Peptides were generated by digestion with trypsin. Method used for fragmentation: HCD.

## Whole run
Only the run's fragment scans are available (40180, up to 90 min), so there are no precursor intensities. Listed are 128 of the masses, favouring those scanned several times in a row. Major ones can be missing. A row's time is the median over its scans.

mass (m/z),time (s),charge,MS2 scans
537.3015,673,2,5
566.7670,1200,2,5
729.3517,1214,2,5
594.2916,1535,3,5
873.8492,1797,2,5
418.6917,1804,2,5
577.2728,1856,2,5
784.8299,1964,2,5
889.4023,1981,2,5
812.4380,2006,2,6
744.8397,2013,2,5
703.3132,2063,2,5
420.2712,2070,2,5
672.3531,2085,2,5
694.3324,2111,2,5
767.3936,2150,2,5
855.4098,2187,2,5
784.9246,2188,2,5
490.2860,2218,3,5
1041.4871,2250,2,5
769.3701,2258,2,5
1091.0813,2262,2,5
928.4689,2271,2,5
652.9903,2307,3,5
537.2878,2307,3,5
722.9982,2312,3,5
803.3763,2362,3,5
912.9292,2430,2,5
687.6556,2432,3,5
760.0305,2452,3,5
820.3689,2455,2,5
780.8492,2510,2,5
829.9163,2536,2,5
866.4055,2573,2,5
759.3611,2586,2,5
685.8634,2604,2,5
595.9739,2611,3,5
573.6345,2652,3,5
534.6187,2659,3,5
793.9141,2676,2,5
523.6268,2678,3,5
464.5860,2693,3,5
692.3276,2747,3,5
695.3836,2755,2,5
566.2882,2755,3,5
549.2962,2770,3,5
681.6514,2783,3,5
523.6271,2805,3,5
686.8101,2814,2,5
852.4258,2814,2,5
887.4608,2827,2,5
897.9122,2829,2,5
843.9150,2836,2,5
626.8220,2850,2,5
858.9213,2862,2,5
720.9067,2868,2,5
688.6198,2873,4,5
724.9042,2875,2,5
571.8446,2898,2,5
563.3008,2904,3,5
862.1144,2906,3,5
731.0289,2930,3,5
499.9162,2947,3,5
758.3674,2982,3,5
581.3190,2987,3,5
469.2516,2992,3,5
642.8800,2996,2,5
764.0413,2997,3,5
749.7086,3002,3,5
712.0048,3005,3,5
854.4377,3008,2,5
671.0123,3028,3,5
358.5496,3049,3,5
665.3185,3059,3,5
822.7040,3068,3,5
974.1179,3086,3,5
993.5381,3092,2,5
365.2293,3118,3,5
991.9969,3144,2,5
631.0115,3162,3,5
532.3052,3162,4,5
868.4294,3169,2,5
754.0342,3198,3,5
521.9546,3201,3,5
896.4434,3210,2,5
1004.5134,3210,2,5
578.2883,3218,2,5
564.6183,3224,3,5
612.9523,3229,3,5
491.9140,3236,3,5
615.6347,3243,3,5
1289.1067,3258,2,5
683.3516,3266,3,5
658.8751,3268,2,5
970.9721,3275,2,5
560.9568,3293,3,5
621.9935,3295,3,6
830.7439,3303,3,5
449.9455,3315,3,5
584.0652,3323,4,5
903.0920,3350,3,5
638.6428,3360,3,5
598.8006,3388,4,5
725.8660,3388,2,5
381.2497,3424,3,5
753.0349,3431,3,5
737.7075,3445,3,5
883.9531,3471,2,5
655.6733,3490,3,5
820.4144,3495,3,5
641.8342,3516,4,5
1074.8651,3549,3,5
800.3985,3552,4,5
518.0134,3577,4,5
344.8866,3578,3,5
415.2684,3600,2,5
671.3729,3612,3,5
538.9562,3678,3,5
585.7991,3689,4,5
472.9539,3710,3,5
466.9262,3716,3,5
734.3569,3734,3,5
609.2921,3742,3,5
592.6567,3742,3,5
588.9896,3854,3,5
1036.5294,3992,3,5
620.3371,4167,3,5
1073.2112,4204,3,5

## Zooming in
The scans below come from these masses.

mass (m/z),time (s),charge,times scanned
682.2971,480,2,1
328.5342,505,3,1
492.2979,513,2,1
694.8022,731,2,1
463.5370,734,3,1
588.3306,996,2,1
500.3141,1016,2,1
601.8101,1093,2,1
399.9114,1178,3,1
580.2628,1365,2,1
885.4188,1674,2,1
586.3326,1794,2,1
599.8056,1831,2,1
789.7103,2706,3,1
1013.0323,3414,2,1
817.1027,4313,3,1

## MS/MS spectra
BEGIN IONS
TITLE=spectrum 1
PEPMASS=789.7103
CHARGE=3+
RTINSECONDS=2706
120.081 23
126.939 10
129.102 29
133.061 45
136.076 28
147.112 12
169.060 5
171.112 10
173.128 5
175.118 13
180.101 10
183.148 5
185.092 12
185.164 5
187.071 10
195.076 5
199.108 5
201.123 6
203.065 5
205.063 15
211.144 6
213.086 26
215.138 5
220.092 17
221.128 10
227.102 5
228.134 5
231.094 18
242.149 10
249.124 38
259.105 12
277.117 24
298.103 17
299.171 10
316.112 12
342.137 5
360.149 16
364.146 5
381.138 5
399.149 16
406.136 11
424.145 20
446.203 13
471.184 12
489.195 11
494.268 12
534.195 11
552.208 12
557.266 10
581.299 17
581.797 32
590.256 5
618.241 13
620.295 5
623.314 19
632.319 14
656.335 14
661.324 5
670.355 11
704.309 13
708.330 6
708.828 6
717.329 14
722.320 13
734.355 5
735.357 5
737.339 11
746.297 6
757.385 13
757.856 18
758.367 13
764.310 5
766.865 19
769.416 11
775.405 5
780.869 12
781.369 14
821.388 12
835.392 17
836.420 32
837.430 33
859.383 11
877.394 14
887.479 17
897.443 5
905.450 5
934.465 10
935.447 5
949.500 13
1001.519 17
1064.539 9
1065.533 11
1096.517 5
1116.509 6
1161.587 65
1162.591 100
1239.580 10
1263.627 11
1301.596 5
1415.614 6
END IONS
Assigned peaks:
y1 +N: 133.061
y2 +S: 220.092
y4 +M[Oxidation]G: 424.145
y5 +Q: 552.208
y7 +GL: 722.320
y8 +I: 835.392
y9 +V: 934.465
b2 +EF: 277.117
b6: 764.310
b7 +L: 877.394
b12^2: 717.329
b13^2 +V: 766.865
y2-17: 203.065
y4-18: 406.136
y5-18: 534.195
y7-18: 704.309
b2-18: 259.105
b3-18: 360.149
b4-18: 489.195
b5-18: 618.241
b6-18: 746.297
b7-18: 859.383
b9-18: 1116.509
b11-18: 1301.596
b12-18^2: 708.330
b13-18^2: 757.856
a2: 249.124
int GLQ: 299.171
int GLQM[Oxidation]: 446.203
F immonium: 120.081
b12-18^2 iso1: 708.828
ID: EFTEEQLKEGQNVIGLQM[Oxidation]GSN [99%]

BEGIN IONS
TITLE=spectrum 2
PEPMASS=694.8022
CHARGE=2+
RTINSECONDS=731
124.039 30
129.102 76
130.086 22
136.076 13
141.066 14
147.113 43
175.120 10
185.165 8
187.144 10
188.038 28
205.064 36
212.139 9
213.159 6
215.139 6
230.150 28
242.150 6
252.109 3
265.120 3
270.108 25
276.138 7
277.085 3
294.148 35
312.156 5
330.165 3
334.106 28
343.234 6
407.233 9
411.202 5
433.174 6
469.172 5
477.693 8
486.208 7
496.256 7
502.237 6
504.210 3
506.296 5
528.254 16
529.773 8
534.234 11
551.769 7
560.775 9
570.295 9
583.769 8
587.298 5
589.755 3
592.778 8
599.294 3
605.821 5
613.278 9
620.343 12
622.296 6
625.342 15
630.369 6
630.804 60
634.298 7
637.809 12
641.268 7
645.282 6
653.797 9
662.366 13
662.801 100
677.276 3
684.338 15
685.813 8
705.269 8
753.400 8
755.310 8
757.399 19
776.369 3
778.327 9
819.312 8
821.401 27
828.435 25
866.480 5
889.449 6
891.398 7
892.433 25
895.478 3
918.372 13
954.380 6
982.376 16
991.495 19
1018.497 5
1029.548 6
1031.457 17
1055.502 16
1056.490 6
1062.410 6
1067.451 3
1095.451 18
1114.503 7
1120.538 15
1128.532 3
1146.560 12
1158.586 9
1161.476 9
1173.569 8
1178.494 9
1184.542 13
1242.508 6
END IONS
Assigned peaks:
y1 +K: 147.113
y2 +M[Oxidation]: 294.148
y3 +L: 407.233
y4 +Y: 570.295
y5 +N: 684.338
y6 +H: 821.401
y6^2: 411.202
y7 +A: 892.433
y8 +Y: 1055.502
y8^2: 528.254
y9 +E: 1184.542
y9^2: 592.778
b2 +GM[Oxidation]: 205.064
b3 +E: 334.106
b6 +YAH: 705.269
b7 +N: 819.312
b8 +Y: 982.376
b9 +L: 1095.451
b10 +M[Oxidation]: 1242.508
y1-18: 129.102
y1-17: 130.086
y2-18: 276.138
y3-64: 343.234
y4-64: 506.296
y5-64: 620.343
y6-64: 757.399
y7-64: 828.435
y8-64: 991.495
y8-64^2: 496.256
y9-64: 1120.538
y9-64^2: 560.775
y9-18^2: 583.769
b2-64: 141.066
b3-64: 270.108
b4-64: 433.174
b5-64: 504.210
b6-64: 641.268
b7-64: 755.310
b8-64: 918.372
b9-64: 1031.457
b10-64: 1178.494
a6: 677.276
a8: 954.380
prec-64^2: 662.801
int YAHN: 486.208
Y immonium: 136.076
ID: GM[Oxidation]EYAHNYLM[Oxidation]K [99%]
Probable co-eluting peptide: TKEYLQPNPAAR (2+, m/z 694.37): y1 175.120, b2 230.150, y6 625.342, y7 753.400, y8 866.480, y9 1029.548, y10 1158.586

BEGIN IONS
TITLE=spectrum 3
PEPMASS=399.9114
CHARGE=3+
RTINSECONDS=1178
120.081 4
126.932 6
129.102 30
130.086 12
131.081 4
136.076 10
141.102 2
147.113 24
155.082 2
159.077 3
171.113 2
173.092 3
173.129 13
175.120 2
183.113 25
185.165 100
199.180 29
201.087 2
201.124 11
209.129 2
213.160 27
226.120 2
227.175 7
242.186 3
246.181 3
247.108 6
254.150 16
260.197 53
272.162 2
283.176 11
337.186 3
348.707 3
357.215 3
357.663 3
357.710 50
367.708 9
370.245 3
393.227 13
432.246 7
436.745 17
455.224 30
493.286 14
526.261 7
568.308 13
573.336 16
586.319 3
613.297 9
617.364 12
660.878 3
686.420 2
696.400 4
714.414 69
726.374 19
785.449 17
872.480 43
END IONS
Assigned peaks:
y1 +K: 147.113
y2 +L: 260.197
y4 +GD: 432.246
y6 +GK: 617.364
y7 +P: 714.414
y7^2: 357.710
y8 +A: 785.449
y8^2: 393.227
y9 +S: 872.480
y9^2: 436.745
y10^2 +I: 493.286
b2 +VI: 213.160
y1-18: 129.102
y1-17: 130.086
y2-18: 242.186
y3-18: 357.215
y5-17^2: 272.162
y7-18: 696.400
y7-18^2: 348.707
a2: 185.165
int SA-28: 131.081
int PG: 155.082
int SA: 159.077
int IS-28: 173.129
int IS-18: 183.113
int II-28: 199.180
int IS: 201.124
int APG: 226.120
int II: 227.175
int PGK: 283.176
int PGKGD: 455.224
int PGKGDL: 568.308
ID: VIISAPGKGDLK [99%]

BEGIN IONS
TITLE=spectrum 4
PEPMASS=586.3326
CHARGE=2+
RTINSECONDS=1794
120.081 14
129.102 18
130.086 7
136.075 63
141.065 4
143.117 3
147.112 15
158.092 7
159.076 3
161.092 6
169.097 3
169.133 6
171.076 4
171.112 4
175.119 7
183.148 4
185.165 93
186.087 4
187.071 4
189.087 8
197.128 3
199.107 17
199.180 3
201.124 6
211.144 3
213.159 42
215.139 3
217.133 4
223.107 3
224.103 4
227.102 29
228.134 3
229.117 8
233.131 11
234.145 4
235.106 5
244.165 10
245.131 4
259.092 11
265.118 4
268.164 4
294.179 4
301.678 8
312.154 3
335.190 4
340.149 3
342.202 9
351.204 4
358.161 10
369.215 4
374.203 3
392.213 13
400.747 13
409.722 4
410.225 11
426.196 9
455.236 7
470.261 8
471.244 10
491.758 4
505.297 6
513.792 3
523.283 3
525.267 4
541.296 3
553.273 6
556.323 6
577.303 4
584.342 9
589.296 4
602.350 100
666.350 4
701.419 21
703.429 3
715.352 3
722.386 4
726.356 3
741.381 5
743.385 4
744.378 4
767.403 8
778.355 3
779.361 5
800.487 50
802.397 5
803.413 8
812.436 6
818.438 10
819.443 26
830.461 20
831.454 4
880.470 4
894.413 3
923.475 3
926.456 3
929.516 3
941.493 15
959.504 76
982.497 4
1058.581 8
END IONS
Assigned peaks:
y1 +K: 147.112
y2 +S: 234.145
y3 +T: 335.190
y4 +G: 392.213
y5 +L: 505.297
y6 +P: 602.350
y6^2: 301.678
y7 +V: 701.419
y8 +E: 830.461
y9 +E: 959.504
y10 +V: 1058.581
b2 +LV: 213.159
b3 +E: 342.202
b4 +E: 471.244
y1-18: 129.102
y1-17: 130.086
y4-18: 374.203
y6-18: 584.342
y9-18: 941.493
a2: 185.165
int GT-18: 141.065
int LG-28: 143.117
int GT: 159.076
int TS-28: 161.092
int VP-28: 169.133
int TS-18: 171.076
int LG: 171.112
int PL-28: 183.148
int TS: 189.087
int VP: 197.128
int VE-28: 201.124
int PL: 211.144
int VE: 229.117
int EE: 259.092
int PLG: 268.164
int VEE-18: 340.149
int VEE: 358.161
int PLGT: 369.215
ID: LVEEVPLGTSK [99%]

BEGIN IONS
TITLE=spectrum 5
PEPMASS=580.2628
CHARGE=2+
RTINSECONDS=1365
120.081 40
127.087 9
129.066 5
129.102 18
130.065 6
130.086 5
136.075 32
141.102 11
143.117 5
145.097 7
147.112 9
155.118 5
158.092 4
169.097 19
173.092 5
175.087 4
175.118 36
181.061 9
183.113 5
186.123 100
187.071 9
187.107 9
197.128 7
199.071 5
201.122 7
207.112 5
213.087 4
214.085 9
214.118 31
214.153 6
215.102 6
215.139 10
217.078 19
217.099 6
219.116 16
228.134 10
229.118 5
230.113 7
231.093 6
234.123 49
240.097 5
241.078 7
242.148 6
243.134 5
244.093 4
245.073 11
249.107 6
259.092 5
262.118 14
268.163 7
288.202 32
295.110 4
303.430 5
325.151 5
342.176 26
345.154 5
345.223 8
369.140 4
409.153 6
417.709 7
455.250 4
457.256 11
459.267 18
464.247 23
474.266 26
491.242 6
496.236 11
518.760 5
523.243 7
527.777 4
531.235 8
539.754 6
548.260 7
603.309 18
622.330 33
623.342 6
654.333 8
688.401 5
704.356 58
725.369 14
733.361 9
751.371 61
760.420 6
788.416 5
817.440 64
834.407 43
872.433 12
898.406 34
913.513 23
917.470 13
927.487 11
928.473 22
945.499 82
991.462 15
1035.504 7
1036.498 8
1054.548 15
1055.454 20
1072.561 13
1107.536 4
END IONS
Assigned peaks:
y1 +R: 175.118
y2 +L: 288.202
y3 +G: 345.223
y4 +N: 459.267
y5 +Y: 622.330
y6 +E: 751.371
y7 +M[Oxidation]: 898.406
y8^2 +F: 523.243
b2 +NF: 262.118
b3 +M[Oxidation]: 409.153
y1-17: 158.092
y6-18: 733.361
y7-64: 834.407
y8-64^2: 491.242
b3-64: 345.154
a2: 234.123
prec-64^2: 548.260
F immonium: 120.081
Y immonium: 136.075
ID: NFM[Oxidation]EYNGLR [99%]

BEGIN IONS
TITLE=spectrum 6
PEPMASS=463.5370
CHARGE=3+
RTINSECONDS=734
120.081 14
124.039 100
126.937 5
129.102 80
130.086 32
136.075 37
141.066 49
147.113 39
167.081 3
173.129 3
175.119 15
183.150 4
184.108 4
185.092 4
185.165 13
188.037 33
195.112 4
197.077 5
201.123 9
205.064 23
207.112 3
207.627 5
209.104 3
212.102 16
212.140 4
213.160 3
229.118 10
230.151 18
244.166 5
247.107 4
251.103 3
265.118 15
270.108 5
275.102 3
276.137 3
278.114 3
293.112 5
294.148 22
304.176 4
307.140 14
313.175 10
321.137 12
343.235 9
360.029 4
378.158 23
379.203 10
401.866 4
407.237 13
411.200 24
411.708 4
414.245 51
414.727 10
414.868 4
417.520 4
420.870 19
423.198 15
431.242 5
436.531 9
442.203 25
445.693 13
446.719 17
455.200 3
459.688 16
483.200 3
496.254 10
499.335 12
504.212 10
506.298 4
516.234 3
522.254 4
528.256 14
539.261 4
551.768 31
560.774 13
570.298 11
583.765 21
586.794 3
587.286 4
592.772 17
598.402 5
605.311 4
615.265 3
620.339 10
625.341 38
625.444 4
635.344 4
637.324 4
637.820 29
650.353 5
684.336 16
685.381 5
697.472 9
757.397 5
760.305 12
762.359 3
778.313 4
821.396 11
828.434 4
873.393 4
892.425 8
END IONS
Same neutral mass as scan 2, at another charge and at about the same time. The peaks in common include scan 2's y3, y4, y5, y6, y6^2, y7, y8^2 and y9^2.
Assigned peaks:
y1 +K: 147.113
y2 +M[Oxidation]: 294.148
y3 +L: 407.237
y4 +Y: 570.298
y5 +N: 684.336
y6 +H: 821.396
y6^2: 411.200
y7 +A: 892.425
y7^2: 446.719
y8^2 +Y: 528.256
y9^2 +E: 592.772
b2 +GM[Oxidation]: 205.064
y1-18: 129.102
y1-17: 130.086
y2-64: 230.151
y2-18: 276.137
y3-64: 343.235
y4-64: 506.298
y5-64: 620.339
y6-64: 757.397
y6-64^2: 379.203
y7-64: 828.434
y8-64^2: 496.254
y9-64^2: 560.774
y9-18^2: 583.765
b2-64: 141.066
b3-64: 270.108
b5-64: 504.212
prec-64^3: 442.203
Y immonium: 136.075
ID: GM[Oxidation]EYAHNYLM[Oxidation]K [99%]

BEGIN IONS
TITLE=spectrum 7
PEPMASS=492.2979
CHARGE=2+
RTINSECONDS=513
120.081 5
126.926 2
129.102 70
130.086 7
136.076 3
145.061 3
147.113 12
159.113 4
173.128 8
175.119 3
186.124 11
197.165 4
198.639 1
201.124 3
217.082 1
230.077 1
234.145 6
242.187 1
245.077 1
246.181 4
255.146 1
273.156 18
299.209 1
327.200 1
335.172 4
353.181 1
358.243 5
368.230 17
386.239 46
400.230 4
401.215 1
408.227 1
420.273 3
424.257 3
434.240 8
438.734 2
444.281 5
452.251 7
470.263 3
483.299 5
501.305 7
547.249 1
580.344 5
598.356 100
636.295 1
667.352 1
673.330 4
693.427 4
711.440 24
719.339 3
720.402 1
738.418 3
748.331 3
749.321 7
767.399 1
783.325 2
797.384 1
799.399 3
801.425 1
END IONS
Assigned peaks:
y1 +K: 147.113
y2 +V: 246.181
y4 +PT: 444.281
y5 +G: 501.305
y6 +P: 598.356
y7 +L: 711.440
y8^2 +K: 420.273
b2 +SG: 145.061
b3 +K: 273.156
b4 +L: 386.239
b8: 738.418
y1-18: 129.102
y1-17: 130.086
y6-18: 580.344
y7-18: 693.427
b3-18: 255.146
b4-18: 368.230
b8-18: 720.402
a4: 358.243
int TV-28: 173.128
int GK: 186.124
int TV: 201.124
int KL: 242.187
int GKL: 299.209
int PGPT: 353.181
int PGPTV: 452.251
ID: SGKLPGPTVK [99%]

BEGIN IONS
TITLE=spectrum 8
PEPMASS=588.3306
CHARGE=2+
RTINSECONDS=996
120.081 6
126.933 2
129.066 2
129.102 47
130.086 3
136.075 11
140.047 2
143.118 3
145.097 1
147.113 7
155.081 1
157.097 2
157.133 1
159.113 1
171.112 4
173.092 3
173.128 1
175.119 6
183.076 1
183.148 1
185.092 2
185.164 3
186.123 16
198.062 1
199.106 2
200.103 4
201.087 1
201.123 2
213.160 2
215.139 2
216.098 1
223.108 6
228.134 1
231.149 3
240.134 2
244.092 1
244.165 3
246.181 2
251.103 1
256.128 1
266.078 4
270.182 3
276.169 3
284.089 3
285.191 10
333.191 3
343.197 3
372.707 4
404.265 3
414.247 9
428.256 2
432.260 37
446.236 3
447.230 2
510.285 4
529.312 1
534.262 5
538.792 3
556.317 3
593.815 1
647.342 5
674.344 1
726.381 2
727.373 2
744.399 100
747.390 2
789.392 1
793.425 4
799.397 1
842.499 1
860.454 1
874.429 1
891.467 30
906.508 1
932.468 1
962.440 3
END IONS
Assigned peaks:
y1 +R: 175.119
y4 +ANS: 447.230
y5 +S: 534.262
y6 +L: 647.342
y7 +P: 744.399
y7^2: 372.707
y8 +F: 891.467
y8^2: 446.236
y9^2 +K: 510.285
y10^2 +G: 538.792
b2 +VG: 157.097
b3 +K: 285.191
b4 +F: 432.260
b5 +P: 529.312
y7-18: 726.381
y7-17: 727.373
b4-18: 414.247
a2: 129.102
a4: 404.265
int LS-28: 173.128
int GK: 186.123
int LS: 201.123
int KF: 276.169
int GKF: 333.191
F immonium: 120.081
ID: VGKFPLSANSR [98%]

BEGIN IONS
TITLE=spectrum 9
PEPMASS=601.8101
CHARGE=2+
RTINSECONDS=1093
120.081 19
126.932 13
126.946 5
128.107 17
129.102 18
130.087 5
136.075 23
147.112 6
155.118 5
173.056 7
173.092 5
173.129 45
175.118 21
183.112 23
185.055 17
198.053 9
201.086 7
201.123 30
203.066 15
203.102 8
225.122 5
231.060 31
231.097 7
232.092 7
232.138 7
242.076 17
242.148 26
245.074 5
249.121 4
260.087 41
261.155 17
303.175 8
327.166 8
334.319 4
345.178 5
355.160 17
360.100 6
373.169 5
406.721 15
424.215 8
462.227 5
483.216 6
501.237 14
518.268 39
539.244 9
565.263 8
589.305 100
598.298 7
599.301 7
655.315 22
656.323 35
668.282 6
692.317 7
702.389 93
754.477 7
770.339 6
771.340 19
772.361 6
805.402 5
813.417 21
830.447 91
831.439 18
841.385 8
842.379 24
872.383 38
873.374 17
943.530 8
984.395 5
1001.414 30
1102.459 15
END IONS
Assigned peaks:
y1 +R: 175.118
y2 +Q: 303.175
y4 +SQ: 518.268
y5 +A: 589.305
y6 +I: 702.389
y7 +Q: 830.447
y8 +I: 943.530
b2 +DG: 173.056
b3 +S: 260.087
b4 +I: 373.169
y7-17: 813.417
y7-18^2: 406.721
b3-18: 242.076
b4-18: 355.160
b5-18: 483.216
a3: 232.092
a4: 345.178
int SI-28: 173.129
int SI-18: 183.112
int SI: 201.123
int IQ: 242.148
ID: DGSIQIASQQR [99%]

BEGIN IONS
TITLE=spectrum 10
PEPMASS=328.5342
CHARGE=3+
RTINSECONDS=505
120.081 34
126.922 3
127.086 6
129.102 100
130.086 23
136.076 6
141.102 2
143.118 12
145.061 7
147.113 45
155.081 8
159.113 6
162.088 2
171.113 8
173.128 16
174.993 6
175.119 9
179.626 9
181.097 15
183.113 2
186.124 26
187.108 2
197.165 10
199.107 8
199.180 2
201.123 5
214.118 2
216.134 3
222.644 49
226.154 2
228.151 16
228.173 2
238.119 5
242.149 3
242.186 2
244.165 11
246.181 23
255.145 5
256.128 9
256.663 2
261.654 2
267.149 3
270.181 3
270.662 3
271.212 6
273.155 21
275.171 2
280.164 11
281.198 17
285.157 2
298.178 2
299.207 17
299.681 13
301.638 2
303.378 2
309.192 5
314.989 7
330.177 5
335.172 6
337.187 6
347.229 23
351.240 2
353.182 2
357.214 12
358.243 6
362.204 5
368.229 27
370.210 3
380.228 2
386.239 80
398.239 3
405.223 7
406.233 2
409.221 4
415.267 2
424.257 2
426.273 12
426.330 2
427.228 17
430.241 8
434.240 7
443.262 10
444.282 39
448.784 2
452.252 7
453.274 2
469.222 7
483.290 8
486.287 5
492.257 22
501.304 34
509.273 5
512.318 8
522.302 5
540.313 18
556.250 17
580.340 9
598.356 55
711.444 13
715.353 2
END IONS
Same neutral mass as scan 7, at another charge and at about the same time. Recurring here: scan 7's b3, b4, y1, y2, y4, y5, y6 and y7.
Assigned peaks:
y1 +K: 147.113
y2 +V: 246.181
y3 +T: 347.229
y4 +P: 444.282
y4^2: 222.644
y5 +G: 501.304
y6 +P: 598.356
y6^2: 299.681
y7 +L: 711.444
y9^2 +GK: 448.784
b2 +SG: 145.061
b3 +K: 273.155
b4 +L: 386.239
b5 +P: 483.290
b5^2: 242.149
b6 +G: 540.313
b6^2: 270.662
y1-18: 129.102
y1-17: 130.086
y4-18: 426.273
y6-18: 580.340
b3-18: 255.145
b3-17: 256.128
b4-18: 368.229
b6-18: 522.302
b6-18^2: 261.654
a4: 358.243
a6: 512.318
int PG-28: 127.086
int PG: 155.081
int PT-28: 171.113
int TV-28: 173.128
int PT-18: 181.097
int TV-18: 183.113
int GK: 186.124
int PT: 199.107
int TV: 201.123
int KL: 242.186
int PTV-18: 280.164
int PTV: 298.178
int GKL: 299.207
int PGPT: 353.182
int PGPTV: 452.252
ID: SGKLPGPTVK [99%]

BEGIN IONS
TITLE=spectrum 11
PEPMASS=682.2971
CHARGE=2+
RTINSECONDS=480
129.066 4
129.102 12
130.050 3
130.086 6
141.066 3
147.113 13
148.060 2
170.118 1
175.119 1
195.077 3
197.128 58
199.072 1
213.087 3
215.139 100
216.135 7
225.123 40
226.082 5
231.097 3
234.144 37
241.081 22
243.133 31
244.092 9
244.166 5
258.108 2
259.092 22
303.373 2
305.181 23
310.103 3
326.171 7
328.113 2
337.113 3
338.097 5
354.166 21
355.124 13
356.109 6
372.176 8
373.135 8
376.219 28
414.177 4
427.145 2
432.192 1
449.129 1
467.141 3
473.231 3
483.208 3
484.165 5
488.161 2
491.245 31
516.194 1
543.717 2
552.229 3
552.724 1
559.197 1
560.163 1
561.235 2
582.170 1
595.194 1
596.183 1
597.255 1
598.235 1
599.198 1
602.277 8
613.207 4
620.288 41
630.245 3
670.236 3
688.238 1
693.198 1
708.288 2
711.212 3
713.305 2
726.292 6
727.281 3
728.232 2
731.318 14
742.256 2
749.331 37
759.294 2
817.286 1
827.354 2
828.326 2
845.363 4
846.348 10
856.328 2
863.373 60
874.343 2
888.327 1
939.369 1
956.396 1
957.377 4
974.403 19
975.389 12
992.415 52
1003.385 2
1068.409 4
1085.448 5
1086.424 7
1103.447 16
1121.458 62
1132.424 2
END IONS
Assigned peaks:
y1 +K: 147.113
y2 +S: 234.144
y3 +A: 305.181
y4 +A: 376.219
y5 +D: 491.245
y6 +E: 620.288
y7 +E: 749.331
y8 +N: 863.373
y8^2: 432.192
y9 +E: 992.415
y10 +E: 1121.458
y10^2: 561.235
b2 +EL: 243.133
b3 +E: 372.176
y1-18: 129.102
y1-17: 130.086
y2-18: 216.135
y5-18: 473.231
y6-18: 602.277
y7-18: 731.318
y8-18: 845.363
y8-17: 846.348
y9-18: 974.403
y9-17: 975.389
y10-18: 1103.447
y10-18^2: 552.229
y10-17^2: 552.724
b2-18: 225.123
b3-18: 354.166
b4-18: 483.208
b5-18: 597.255
b5-17: 598.235
b6-18: 726.292
b6-17: 727.281
a2: 215.139
int EN-18: 226.082
int EE-28: 231.097
int EE-18: 241.081
int EN: 244.092
int DAA: 258.108
int EE: 259.092
int EEN-18: 355.124
int EEN: 373.135
int NEED: 488.161
ID: ELEENEEDAASK [99%]

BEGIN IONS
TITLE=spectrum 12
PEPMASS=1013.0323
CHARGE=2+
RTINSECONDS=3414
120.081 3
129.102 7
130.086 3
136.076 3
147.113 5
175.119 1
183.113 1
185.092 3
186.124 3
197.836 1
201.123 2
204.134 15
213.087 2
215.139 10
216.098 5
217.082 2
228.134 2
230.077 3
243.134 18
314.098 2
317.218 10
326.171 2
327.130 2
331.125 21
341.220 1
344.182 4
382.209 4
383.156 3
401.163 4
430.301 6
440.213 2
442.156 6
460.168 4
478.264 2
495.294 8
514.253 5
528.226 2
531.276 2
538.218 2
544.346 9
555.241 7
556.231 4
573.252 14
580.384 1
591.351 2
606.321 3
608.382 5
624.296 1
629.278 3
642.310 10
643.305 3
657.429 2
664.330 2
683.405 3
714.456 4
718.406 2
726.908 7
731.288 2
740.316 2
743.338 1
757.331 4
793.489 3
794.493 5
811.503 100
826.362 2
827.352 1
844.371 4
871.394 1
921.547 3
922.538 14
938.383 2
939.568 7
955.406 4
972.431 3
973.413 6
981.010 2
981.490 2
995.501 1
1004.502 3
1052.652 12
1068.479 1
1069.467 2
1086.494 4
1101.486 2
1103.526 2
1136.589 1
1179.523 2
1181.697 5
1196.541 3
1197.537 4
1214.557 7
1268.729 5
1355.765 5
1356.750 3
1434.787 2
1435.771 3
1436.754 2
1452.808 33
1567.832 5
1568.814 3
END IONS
Assigned peaks:
y1 +K: 147.113
y2 +G: 204.134
y3 +L: 317.218
y4 +L: 430.301
y5 +N: 544.346
y6 +L: 657.429
y7 +G: 714.456
y8 +P: 811.503
y9 +Q: 939.568
y10 +L: 1052.652
y11 +E: 1181.697
y11^2: 591.351
y12 +S: 1268.729
y13 +S: 1355.765
y14 +P: 1452.808
y14^2: 726.908
y15 +D: 1567.832
b2 +IE: 243.134
b3 +T: 344.182
b5 +ND: 573.252
b7 +PS: 757.331
b8 +S: 844.371
b9 +E: 973.413
b10 +L: 1086.494
b11 +Q: 1214.557
y1-18: 129.102
y1-17: 130.086
y2-18: 186.124
y9-17: 922.538
y14-18: 1434.787
y14-17: 1435.771
b3-18: 326.171
b4-18: 440.213
b5-18: 555.241
b5-17: 556.231
b7-17: 740.316
b8-18: 826.362
b8-17: 827.352
b9-18: 955.406
b10-18: 1068.479
b10-17: 1069.467
b11-18: 1196.541
b11-17: 1197.537
a2: 215.139
int PS: 185.092
int DP: 213.087
int TN: 216.098
int SE: 217.082
int LN: 228.134
int ND: 230.077
int NDP: 327.130
int TND: 331.125
int LNL: 341.220
int PGLN: 382.209
int ETND: 460.168
int PGLNL: 495.294
int PSSEL: 514.253
int PGLNLL: 608.382
int PSSELQ: 642.310
ID: IETNDPSSELQPGLNLLGK [99%]

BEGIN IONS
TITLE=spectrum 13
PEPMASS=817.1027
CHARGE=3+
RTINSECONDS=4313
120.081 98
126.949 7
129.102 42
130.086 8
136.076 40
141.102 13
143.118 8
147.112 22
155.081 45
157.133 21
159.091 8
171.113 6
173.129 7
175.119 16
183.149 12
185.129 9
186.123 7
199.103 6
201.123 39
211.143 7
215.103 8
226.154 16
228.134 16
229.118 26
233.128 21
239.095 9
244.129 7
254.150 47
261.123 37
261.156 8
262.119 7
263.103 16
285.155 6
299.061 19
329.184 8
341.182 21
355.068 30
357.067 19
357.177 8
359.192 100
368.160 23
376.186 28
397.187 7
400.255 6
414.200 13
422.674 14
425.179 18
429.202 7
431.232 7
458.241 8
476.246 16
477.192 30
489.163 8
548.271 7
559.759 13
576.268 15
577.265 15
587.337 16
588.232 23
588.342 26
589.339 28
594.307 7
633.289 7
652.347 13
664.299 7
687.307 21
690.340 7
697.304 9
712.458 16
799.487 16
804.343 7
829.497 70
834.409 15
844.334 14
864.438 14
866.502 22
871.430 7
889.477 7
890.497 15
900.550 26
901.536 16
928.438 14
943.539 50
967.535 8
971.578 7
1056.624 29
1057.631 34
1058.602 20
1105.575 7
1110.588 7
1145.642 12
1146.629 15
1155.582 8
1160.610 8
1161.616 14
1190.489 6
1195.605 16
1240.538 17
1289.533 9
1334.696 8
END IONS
Assigned peaks:
y1 +K: 147.112
y6: 712.458
y7 +S: 799.487
y7^2: 400.255
y8 +T: 900.550
y9 +A: 971.578
y10 +S: 1058.602
y11 +S: 1145.642
b2 +AL: 185.129
b8: 871.430
b9 +G: 928.438
b11 +LN: 1155.582
y1-18: 129.102
y1-17: 130.086
a2: 157.133
F immonium: 120.081
ID: ALPDM[Oxidation]EVVGLNFSSATSPELLLK with an M+2 precursor [90%]

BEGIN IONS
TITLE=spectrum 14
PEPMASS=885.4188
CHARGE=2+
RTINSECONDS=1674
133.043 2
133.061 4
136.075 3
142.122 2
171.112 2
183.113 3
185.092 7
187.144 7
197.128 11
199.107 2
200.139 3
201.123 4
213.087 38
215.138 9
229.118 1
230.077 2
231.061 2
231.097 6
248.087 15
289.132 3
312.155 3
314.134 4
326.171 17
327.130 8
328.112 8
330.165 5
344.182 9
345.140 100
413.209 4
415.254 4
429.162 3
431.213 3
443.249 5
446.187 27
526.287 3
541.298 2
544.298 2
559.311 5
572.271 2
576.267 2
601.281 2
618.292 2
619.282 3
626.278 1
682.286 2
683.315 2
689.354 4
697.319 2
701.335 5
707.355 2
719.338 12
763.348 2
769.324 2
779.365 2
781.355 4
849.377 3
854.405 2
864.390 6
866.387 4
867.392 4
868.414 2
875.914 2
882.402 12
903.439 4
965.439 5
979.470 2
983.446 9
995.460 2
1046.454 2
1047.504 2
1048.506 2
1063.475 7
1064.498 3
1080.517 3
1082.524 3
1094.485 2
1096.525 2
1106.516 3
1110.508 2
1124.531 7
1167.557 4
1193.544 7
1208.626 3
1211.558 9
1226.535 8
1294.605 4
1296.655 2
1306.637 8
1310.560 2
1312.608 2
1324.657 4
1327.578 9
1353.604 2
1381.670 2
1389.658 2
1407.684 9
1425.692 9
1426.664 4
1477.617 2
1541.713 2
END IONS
Assigned peaks:
y1 +N: 133.061
y2 +D: 248.087
y3 +P: 345.140
y4 +T: 446.187
y8: 903.439
y9 +C[Carbamidomethyl]: 1063.475
y10 +Y: 1226.535
y11 +T: 1327.578
y12 +V: 1426.664
b2 +IT: 215.138
b3 +E: 344.182
b4 +V: 443.249
b5 +T: 544.298
b6 +Y: 707.355
b7 +C[Carbamidomethyl]: 867.392
b9 +KE: 1124.531
b10 +S: 1211.558
b11 +I: 1324.657
b12 +T: 1425.692
y2-18: 230.077
y2-17: 231.061
y3-18: 327.130
y3-17: 328.112
y4-17: 429.162
y9-17: 1046.454
y11-17: 1310.560
b2-18: 197.128
b3-18: 326.171
b5-18: 526.287
b6-18: 689.354
b7-18: 849.377
b9-18: 1106.516
b10-18: 1193.544
b11-18: 1306.637
b12-18: 1407.684
a2: 187.144
a4: 415.254
a11: 1296.655
int TP-28: 171.112
int VT-18: 183.113
int PD-28: 185.092
int TP: 199.107
int VT: 201.123
int PD: 213.087
int EV: 229.118
int TE: 231.097
int C[Carbamidomethyl]K: 289.132
int TEV-18: 312.155
int TPD: 314.134
int TEV: 330.165
int TEVT: 431.213
C(cam) immonium: 133.043
Y immonium: 136.075
ID: ITEVTYC[Carbamidomethyl]KESITPDN [99%]

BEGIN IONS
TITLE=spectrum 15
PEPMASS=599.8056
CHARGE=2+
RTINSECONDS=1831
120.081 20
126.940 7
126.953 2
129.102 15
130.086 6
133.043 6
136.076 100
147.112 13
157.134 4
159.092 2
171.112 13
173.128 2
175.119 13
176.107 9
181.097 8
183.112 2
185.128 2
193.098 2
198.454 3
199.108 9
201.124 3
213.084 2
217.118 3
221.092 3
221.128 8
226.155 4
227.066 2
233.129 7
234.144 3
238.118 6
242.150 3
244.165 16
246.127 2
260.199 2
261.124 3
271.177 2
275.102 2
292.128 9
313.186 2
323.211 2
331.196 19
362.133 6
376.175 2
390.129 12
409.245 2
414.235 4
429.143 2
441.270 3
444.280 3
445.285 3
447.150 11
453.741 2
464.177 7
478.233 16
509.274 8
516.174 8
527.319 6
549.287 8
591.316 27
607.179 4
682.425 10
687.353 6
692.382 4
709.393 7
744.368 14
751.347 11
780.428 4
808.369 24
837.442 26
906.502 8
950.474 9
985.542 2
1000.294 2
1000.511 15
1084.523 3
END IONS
Assigned peaks:
y1 +K: 147.112
y2 +S: 234.144
y4 +FQ: 509.274
y6 +SI: 709.393
y7 +A: 780.428
y8 +G: 837.442
y9 +Y: 1000.511
y10^2 +P: 549.287
b2 +TP: 199.108
y1-18: 129.102
y1-17: 130.086
y2-17: 217.118
b2-18: 181.097
a2: 171.112
int YGA: 292.128
F immonium: 120.081
Y immonium: 136.076
ID: TPYGASIFQSK [90%]

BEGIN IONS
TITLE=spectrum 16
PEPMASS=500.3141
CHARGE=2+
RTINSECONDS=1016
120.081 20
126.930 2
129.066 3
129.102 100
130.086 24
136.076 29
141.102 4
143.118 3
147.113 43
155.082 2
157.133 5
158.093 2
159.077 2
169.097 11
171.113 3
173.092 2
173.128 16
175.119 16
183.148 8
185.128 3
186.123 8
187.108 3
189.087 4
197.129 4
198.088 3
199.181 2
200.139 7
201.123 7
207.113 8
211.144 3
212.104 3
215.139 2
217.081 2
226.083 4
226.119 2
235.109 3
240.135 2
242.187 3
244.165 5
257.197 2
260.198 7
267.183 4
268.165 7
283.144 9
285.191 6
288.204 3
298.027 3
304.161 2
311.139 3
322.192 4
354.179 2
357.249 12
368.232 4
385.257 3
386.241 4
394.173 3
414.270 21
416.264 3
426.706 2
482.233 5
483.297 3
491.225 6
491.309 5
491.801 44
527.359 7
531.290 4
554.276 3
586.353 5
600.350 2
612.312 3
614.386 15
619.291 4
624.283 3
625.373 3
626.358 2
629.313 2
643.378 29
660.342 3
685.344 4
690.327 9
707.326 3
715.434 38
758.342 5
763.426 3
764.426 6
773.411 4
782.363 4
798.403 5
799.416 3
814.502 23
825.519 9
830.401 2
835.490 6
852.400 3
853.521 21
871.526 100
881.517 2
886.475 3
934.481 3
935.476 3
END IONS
Assigned peaks:
y1 +K: 147.113
y2 +L: 260.198
y3 +P: 357.249
y4 +G: 414.270
y5 +L: 527.359
y6 +S: 614.386
y7 +T: 715.434
y8 +V: 814.502
y9 +G: 871.526
b2 +KG: 186.123
b3 +V: 285.191
b4 +T: 386.241
b6 +SL: 586.353
b7 +G: 643.378
b7^2: 322.192
b9 +PL: 853.521
y1-18: 129.102
y1-17: 130.086
y2-18: 242.187
b2-17: 169.097
b3-18: 267.183
b3-17: 268.165
b4-18: 368.232
a3: 257.197
a9: 825.519
prec-18^2: 491.309
prec-17^2: 491.801
int LG-28: 143.118
int GP: 155.082
int LG: 171.113
int VT-28: 173.128
int PL-28: 183.148
int TS: 189.087
int VT: 201.123
int PL: 211.144
ID: KGVTSLGPLK [99%]

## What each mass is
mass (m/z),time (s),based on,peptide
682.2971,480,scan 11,ELEENEEDAASK
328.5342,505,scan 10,SGKLPGPTVK
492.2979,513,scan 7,SGKLPGPTVK
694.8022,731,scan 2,GM[Oxidation]EYAHNYLM[Oxidation]K
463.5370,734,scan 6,GM[Oxidation]EYAHNYLM[Oxidation]K
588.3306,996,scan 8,VGKFPLSANSR
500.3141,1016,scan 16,KGVTSLGPLK
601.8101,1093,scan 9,DGSIQIASQQR
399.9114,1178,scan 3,VIISAPGKGDLK
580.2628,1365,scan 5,NFM[Oxidation]EYNGLR
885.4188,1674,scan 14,ITEVTYC[Carbamidomethyl]KESITPDN
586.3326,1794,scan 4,LVEEVPLGTSK
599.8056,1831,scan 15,TPYGASIFQSK
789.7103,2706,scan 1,EFTEEQLKEGQNVIGLQM[Oxidation]GSN
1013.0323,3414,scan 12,IETNDPSSELQPGLNLLGK
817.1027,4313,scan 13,ALPDM[Oxidation]EVVGLNFSSATSPELLLK with an M+2 precursor